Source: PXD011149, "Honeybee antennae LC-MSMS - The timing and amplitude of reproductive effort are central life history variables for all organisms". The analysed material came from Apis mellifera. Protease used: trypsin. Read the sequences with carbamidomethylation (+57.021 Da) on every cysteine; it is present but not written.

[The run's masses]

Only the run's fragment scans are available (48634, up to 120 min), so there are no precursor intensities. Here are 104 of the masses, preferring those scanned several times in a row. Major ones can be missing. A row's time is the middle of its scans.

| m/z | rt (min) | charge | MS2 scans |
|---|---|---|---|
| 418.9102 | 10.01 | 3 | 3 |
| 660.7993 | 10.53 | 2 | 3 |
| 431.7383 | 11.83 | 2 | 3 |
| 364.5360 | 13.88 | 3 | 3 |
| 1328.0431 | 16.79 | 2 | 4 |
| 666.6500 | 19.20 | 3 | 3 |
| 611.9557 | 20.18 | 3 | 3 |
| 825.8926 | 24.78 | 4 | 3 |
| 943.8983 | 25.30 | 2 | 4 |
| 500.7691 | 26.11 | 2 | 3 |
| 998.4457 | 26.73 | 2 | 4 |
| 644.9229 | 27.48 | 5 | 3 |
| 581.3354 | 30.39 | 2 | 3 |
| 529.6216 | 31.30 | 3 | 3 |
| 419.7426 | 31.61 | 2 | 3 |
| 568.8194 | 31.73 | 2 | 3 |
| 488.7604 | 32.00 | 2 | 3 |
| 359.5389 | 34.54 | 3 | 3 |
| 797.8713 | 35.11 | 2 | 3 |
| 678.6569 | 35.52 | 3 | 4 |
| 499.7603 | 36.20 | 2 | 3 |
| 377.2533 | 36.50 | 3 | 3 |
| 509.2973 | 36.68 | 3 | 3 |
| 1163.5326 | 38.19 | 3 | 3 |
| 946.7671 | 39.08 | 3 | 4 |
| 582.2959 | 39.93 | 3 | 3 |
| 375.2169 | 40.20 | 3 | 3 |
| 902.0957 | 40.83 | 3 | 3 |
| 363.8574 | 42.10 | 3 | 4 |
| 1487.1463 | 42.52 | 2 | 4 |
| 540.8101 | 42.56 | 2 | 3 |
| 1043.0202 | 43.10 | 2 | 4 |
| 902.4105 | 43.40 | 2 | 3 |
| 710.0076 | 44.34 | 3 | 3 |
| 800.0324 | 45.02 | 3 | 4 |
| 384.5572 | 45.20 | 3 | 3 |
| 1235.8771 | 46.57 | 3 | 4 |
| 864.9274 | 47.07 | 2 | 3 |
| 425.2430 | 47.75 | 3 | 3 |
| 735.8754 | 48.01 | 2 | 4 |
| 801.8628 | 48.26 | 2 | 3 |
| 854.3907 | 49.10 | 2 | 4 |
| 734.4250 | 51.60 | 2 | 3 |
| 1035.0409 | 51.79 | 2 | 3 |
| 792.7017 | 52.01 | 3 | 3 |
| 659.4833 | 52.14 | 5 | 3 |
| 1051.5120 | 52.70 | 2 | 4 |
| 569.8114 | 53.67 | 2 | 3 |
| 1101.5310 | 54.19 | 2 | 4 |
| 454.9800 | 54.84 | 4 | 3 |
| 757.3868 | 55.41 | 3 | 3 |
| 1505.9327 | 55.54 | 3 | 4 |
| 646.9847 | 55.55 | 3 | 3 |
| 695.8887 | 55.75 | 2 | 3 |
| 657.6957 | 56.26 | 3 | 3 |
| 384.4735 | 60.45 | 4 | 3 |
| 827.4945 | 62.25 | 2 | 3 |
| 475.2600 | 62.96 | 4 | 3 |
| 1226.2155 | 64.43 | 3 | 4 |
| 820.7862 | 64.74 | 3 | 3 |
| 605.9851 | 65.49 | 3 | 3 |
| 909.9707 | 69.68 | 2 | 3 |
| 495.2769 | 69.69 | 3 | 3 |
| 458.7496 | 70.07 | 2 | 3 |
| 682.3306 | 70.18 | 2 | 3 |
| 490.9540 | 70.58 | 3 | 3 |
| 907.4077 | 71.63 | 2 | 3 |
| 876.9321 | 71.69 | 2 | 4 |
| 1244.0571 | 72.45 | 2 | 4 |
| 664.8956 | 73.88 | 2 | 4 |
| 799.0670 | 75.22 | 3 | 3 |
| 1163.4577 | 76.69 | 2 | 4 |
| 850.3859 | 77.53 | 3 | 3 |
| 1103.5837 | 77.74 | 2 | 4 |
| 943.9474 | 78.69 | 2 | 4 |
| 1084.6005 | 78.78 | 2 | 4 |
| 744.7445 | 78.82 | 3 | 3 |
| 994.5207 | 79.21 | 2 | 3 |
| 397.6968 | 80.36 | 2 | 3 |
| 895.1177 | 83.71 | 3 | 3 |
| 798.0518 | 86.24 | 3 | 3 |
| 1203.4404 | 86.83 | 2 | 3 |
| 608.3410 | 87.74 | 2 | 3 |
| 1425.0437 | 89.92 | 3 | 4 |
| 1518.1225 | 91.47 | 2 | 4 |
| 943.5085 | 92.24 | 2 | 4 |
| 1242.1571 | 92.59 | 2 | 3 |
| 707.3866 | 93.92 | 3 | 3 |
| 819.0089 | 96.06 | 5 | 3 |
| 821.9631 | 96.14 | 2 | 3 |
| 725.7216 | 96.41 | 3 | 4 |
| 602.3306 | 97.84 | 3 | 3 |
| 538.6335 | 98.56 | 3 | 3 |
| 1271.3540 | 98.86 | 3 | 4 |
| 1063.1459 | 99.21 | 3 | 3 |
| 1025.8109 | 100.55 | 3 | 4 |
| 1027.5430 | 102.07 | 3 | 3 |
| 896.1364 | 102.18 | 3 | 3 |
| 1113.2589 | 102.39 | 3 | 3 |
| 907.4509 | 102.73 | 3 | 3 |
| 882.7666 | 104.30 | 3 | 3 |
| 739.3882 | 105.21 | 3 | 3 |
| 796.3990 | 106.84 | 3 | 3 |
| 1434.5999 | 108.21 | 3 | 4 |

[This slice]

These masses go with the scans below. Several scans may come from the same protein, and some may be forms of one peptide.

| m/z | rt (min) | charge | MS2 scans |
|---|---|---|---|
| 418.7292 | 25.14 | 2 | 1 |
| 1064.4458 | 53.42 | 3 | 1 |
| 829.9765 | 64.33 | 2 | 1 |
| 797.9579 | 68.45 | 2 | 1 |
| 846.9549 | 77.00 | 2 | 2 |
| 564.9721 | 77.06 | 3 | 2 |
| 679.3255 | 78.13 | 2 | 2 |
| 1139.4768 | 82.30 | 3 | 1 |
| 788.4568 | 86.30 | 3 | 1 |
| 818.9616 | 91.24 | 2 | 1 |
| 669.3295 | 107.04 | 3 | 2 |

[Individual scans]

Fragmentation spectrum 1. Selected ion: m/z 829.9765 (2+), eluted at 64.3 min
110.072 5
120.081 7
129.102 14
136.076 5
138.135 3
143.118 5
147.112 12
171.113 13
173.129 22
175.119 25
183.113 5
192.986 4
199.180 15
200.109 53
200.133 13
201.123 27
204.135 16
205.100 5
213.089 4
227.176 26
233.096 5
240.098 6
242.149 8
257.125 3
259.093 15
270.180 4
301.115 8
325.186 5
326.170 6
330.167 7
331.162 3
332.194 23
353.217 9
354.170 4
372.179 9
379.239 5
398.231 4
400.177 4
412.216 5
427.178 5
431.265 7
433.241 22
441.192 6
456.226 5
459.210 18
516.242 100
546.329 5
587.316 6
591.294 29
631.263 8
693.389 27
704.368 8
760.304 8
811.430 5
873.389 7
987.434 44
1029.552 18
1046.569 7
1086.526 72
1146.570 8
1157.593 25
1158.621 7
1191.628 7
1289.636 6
Best match: LLLQQQEIFLTQGK - almost certain
Ion assignments: 693.389 [y6] | 227.176 [b2] | 332.194 [y3] | 433.241 [y4] | 204.135 [y2] | 199.180 [a2] | 129.102 [y1-18] | 147.112 [y1] | 1046.569 [y9-17] | 1191.628 [y10] | 120.081 [Imm-F] | 587.316 [y10-18^2] | 546.329 [y5]
Further peaks fit a co-eluting peptide: GLVTMAGPDIICVGAGK, charge 2, m/z 829.93; its peaks: 171.113 [b2] | 270.180 [b3] | 431.265 [y5] | 591.294 [y6] | 1157.593 [y12]

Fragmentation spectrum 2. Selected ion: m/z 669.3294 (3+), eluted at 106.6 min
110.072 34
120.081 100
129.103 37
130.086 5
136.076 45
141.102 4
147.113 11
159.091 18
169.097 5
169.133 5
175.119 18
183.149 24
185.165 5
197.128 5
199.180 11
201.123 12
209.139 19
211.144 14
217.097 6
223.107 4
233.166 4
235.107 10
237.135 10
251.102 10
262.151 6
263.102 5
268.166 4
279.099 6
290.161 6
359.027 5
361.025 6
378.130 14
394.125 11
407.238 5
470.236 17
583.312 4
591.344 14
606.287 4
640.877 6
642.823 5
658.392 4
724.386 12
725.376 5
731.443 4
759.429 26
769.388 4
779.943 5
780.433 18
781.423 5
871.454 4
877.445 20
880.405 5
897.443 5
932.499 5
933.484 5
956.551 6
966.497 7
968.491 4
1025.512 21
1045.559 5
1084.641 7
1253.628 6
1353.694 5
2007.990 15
Best match: FDDYLVDLGAQWIHGEK - almost certain
Ion assignments: 120.081 [Imm-F] | 136.076 [Imm-Y] | 129.103 [y1-18] | 110.072 [Imm-H] | 1025.512 [y9] | 159.091 [Imm-W] | 470.236 [y4] | 378.130 [b3] | 724.386 [y13-18^2] | 147.113 [y1] | 394.125 [int DDY] | 235.107 [a2] | 251.102 [int DY-28] | 1253.628 [y11] | 279.099 [int DY] | 130.086 [y1-17] | 263.102 [b2] | 897.443 [y7] | 769.388 [y6] | 583.312 [y5] | 968.491 [y8]

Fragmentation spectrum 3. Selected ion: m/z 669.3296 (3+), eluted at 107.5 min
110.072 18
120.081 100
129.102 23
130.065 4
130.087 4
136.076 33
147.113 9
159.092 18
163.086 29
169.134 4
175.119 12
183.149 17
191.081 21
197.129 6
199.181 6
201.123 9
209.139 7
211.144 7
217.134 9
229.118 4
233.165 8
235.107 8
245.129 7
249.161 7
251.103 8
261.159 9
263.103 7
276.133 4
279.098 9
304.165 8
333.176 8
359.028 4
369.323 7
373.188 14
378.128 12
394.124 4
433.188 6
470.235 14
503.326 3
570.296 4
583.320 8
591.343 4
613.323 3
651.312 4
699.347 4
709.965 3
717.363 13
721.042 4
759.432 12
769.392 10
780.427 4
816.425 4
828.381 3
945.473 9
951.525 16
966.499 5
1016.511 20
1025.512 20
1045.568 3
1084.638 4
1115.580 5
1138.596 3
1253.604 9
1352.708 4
The same precursor as scan 2. The peaks in common include that scan's b2, b3, y1, y4, y5, y6, y9 and y11.
Best match: FDDYLVDLGAQWIHGEK - almost certain
Ion assignments: 120.081 [Imm-F] | 136.076 [Imm-Y] | 129.102 [y1-18] | 1025.512 [y9] | 159.092 [Imm-W] | 110.072 [Imm-H] | 470.235 [y4] | 378.128 [b3] | 769.392 [y6] | 1253.604 [y11] | 279.098 [int DY] | 147.113 [y1] | 201.123 [int DL-28] | 583.320 [y5] | 235.107 [a2] | 333.176 [y3] | 251.103 [int DY-28] | 263.103 [b2] | 1352.708 [y12] | 394.124 [int DDY] | 229.118 [int DL] | 130.087 [y1-17] | 1138.596 [y10] | 828.381 [b14-18^2]

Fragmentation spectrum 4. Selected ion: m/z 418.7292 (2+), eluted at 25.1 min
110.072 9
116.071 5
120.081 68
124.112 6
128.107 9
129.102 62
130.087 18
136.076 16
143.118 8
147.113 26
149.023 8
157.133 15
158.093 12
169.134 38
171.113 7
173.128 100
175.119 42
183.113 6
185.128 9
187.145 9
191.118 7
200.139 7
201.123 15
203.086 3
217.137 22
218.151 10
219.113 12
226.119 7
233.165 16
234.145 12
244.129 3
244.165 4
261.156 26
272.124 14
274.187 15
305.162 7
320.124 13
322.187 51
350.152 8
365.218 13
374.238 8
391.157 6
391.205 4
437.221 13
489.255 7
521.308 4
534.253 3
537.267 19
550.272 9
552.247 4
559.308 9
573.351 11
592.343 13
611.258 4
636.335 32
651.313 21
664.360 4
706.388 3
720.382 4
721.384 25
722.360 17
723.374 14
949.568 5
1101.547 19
Best match: SIVGDFAK - almost certain
Ion assignments: 173.128 [a2] | 120.081 [Imm-F] | 129.102 [y1-18] | 636.335 [y6] | 147.113 [y1] | 537.267 [y5] | 130.087 [y1-17] | 201.123 [b2] | 272.124 [int VGD] | 320.124 [int GDF] | 365.218 [y3] | 218.151 [y2] | 200.139 [y2-18] | 183.113 [b2-18]

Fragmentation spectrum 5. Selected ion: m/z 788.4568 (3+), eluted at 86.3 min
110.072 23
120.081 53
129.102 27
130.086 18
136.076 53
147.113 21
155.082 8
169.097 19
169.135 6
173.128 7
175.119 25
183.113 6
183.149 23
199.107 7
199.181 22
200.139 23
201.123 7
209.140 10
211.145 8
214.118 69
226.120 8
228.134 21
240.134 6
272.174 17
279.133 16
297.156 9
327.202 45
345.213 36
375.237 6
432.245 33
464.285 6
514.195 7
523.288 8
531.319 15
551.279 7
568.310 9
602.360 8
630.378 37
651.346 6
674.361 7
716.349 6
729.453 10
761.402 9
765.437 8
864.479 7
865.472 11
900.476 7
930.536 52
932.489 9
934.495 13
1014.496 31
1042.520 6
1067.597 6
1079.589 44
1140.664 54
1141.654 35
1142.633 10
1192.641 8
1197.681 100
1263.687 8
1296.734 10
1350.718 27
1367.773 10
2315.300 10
Best match: VNLISPASTIAVGPLSNVVVSPTK - almost certain
Ion assignments: 1197.681 [y12] | 214.118 [b2] | 1140.664 [y11] | 930.536 [y9] | 327.202 [b3] | 630.378 [y6] | 345.213 [y3] | 432.245 [y4] | 129.102 [y1-18] | 183.149 [int PL-28] | 200.139 [int NL-28] | 228.134 [int NL] | 147.113 [y1] | 169.097 [int PA] | 130.086 [y1-17] | 531.319 [y5] | 865.472 [b9-18] | 1296.734 [y13] | 1367.773 [y14] | 729.453 [y7] | 211.145 [int PL] | 155.082 [int GP] | 173.128 [int IS-28] | 201.123 [int IS] | 199.107 [int PT] | 183.113 [int IS-18] | 1067.597 [b11]

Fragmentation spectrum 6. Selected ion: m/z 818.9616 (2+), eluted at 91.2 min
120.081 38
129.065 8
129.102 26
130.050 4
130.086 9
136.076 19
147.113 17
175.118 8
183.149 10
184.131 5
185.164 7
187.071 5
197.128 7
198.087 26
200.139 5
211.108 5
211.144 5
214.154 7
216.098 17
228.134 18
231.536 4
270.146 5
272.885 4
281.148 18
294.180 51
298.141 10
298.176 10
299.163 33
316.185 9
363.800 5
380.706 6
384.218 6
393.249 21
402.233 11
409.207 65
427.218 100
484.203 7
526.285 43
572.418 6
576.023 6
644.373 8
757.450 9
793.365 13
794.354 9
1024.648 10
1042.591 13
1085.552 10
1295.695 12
Best match: unassigned

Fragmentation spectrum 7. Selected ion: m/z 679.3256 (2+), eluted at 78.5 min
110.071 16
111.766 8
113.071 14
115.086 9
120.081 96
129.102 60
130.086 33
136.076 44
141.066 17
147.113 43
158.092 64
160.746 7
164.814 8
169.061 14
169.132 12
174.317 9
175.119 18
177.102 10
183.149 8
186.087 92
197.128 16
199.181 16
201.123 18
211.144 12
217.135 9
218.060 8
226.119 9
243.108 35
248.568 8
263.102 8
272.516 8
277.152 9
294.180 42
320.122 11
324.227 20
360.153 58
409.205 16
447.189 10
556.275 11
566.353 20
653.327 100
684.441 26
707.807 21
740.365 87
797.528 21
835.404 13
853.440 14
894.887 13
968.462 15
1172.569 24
Best match: NAGFDISPFDFK - almost certain
Ion assignments: 653.327 [y5] | 120.081 [Imm-F] | 186.087 [b2] | 740.365 [y6] | 158.092 [a2] | 129.102 [y1-18] | 360.153 [int PFD] | 147.113 [y1] | 294.180 [y2] | 243.108 [b3] | 130.086 [y1-17] | 1172.569 [y10] | 201.123 [int IS] | 409.205 [y3] | 968.462 [y8] | 853.440 [y7] | 169.061 [b2-17] | 556.275 [y4] | 320.122 [int GFD] | 447.189 [int SPFD] | 277.152 [y2-17] | 263.102 [int FD]

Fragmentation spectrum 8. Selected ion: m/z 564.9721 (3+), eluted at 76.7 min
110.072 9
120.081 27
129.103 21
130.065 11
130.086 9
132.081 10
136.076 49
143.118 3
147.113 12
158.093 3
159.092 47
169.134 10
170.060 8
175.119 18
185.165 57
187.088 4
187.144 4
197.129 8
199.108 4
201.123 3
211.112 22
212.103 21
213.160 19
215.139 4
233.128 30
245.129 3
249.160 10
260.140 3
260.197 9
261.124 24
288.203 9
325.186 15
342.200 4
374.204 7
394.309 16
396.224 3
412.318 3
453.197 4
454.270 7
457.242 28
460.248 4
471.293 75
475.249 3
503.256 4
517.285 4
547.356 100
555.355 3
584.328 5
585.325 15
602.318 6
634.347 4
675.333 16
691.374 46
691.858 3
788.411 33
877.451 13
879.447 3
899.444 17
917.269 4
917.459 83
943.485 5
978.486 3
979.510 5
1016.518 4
Best match: IVEPYITWGYPNLK - almost certain
Ion assignments: 471.293 [y4] | 185.165 [a2] | 136.076 [Imm-Y] | 159.092 [Imm-W] | 691.374 [y6] | 129.103 [y1-18] | 213.160 [b2] | 325.186 [int PNL] | 877.451 [y7] | 147.113 [y1] | 260.197 [y2] | 130.086 [y1-17] | 374.204 [int PYI] | 454.270 [y4-17] | 602.318 [b5] | 634.347 [y5] | 342.200 [b3] | 978.486 [y8]

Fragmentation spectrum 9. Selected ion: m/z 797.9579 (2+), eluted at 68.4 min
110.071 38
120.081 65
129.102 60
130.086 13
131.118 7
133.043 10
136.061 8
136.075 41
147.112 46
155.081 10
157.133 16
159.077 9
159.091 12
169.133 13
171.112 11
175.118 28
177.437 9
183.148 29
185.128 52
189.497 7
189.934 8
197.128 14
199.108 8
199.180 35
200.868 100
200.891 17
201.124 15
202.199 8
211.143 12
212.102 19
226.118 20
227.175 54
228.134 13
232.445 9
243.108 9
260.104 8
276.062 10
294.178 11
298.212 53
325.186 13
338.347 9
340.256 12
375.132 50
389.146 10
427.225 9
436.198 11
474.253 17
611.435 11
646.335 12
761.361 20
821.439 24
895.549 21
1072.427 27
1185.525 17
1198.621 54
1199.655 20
Best match: ALIVPNILDTAPTEK - almost certain
Ion assignments: 129.102 [y1-18] | 1198.621 [y11] | 298.212 [b3] | 185.128 [b2] | 147.112 [y1] | 761.361 [y7] | 474.253 [y4] | 157.133 [a2] | 130.086 [y1-17] | 325.186 [int PNI] | 646.335 [y6]

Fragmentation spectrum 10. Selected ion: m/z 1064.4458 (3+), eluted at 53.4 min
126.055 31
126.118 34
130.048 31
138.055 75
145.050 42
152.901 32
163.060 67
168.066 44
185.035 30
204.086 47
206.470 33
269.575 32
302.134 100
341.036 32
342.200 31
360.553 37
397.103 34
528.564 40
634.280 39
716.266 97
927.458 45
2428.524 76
Best match: not identified

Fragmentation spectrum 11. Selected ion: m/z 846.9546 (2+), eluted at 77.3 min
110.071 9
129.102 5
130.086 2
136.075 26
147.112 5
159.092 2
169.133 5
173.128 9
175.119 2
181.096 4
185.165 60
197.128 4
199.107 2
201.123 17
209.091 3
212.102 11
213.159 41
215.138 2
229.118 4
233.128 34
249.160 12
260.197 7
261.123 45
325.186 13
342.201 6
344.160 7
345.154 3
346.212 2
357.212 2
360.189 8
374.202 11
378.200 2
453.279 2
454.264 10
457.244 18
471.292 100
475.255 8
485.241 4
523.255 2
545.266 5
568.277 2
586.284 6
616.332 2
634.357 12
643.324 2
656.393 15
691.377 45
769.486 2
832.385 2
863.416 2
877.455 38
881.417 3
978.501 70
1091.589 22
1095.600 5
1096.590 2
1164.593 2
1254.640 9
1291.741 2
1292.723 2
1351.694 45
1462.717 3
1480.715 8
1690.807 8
Same neutral mass as scan 8, at another charge. Shared peaks include that scan's b3, y1, y2, y4, y5, y6, y7 and y8.
Best match: IVEPYITWGYPNLK - almost certain
Ion assignments: 471.292 [y4] | 978.501 [y8] | 185.165 [a2] | 261.123 [int PY] | 1351.694 [y11] | 691.377 [y6] | 213.159 [b2] | 877.455 [y7] | 233.128 [int PY-28] | 136.075 [Imm-Y] | 1091.589 [y9] | 201.123 [int VE-28] | 325.186 [int PNL] | 634.357 [y5] | 212.102 [int PN] | 454.264 [y4-17] | 1254.640 [y10] | 475.255 [int PYIT] | 360.189 [int YIT-18] | 260.197 [y2] | 342.201 [b3] | 129.102 [y1-18] | 147.112 [y1] | 197.128 [int IT-18] | 229.118 [int VE] | 1462.717 [y12-18] | 345.154 [int TWG] | 453.279 [y4-18] | 357.212 [y3-17] | 215.138 [int IT] | 159.092 [Imm-W] | 378.200 [int YIT] | 130.086 [y1-17]

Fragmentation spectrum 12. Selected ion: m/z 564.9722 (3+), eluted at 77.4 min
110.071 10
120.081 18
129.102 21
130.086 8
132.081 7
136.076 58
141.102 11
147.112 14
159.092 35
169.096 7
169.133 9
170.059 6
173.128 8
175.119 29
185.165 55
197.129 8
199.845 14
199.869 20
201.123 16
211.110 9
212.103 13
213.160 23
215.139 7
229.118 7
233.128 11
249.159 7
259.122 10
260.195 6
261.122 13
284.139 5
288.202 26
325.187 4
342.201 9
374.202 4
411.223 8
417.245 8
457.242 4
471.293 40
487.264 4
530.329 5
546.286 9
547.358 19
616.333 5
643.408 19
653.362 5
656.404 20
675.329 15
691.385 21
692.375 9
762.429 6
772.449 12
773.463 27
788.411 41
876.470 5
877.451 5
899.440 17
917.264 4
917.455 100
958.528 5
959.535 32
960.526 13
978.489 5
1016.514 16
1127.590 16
The same neutral mass as scan 11, in a different charge state and at about the same time. Recurring here: scan 11's b2, b3, y1, y2, y4, y6, y7 and y8.
Best match: IVEPYITWGYPNLK - almost certain
Ion assignments: 136.076 [Imm-Y] | 185.165 [a2] | 471.293 [y4] | 159.092 [Imm-W] | 213.160 [b2] | 691.385 [y6] | 129.102 [y1-18] | 147.112 [y1] | 342.201 [b3] | 130.086 [y1-17] | 260.195 [y2] | 877.451 [y7] | 978.489 [y8] | 325.187 [int PNL]

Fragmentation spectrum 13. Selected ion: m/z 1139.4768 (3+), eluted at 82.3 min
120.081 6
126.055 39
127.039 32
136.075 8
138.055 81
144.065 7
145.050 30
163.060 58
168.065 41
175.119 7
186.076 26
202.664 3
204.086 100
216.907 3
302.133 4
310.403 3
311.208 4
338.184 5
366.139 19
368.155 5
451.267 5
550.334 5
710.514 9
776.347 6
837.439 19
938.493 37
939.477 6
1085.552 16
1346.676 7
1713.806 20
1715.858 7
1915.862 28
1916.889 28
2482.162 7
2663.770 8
Best match: FGYFN[Glycan:HexNAc2Hex8]FTSAEVLYR - highly likely
Ion assignments: 204.086 [HexNAc oxonium] | 138.055 [HexNAc fragment oxonium] | 168.065 [HexNAc-2H2O oxonium] | 938.493 [y8] | 1916.889 [Y1] | 186.076 [HexNAc-H2O oxonium] | 1713.806 [Y0] | 366.139 [HexHexNAc oxonium] | 837.439 [y7] | 1085.552 [y9] | 136.075 [Imm-Y] | 144.065 [HexNAc fragment oxonium] | 1346.676 [y11] | 175.119 [y1] | 120.081 [Imm-F] | 776.347 [b6] | 451.267 [y3] | 338.184 [y2] | 550.334 [y4] | 368.155 [b3]

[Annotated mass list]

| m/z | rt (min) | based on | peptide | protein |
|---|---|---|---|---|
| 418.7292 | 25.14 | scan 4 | SIVGDFAK | sphinganine-1-phosphate aldolase (A0A7M7GS11) |
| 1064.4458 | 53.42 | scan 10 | unassigned | - |
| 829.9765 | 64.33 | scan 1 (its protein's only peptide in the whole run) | LLLQQQEIFLTQGK | Aminomethyltransferase (A0A7M7R4T5) (rests on one peptide) |
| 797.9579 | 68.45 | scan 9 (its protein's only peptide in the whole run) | ALIVPNILDTAPTEK | Protein D2 (A0A7M7LIH2) (rests on one peptide) |
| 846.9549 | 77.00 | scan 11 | IVEPYITWGYPNLK | Large ribosomal subunit protein uL30 (A0A7M7IKY1) |
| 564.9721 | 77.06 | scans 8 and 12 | IVEPYITWGYPNLK | Large ribosomal subunit protein uL30 (A0A7M7IKY1) |
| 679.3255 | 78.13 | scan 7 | NAGFDISPFDFK | sphinganine-1-phosphate aldolase (A0A7M7GS11) |
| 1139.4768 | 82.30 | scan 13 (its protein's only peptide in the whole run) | FGYFN[Glycan:HexNAc2Hex8]FTSAEVLYR | Translocon-associated protein subunit beta (A0A7M7TFQ3) (rests on one peptide) |
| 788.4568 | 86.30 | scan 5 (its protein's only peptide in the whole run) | VNLISPASTIAVGPLSNVVVSPTK | Flocculation protein FLO11 (A0A7M7LKS8) (rests on one peptide) |
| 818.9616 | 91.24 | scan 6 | unassigned | - |
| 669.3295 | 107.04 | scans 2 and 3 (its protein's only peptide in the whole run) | FDDYLVDLGAQWIHGEK | Spermine oxidase (A0A7M7R6I4) (rests on one peptide) |

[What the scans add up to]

- Scans 4 and 7: 2 peptides of sphinganine-1-phosphate aldolase (551593, A0A7M7GS11). These scans cover residues 314-325 and 521-528 of its 549 residues.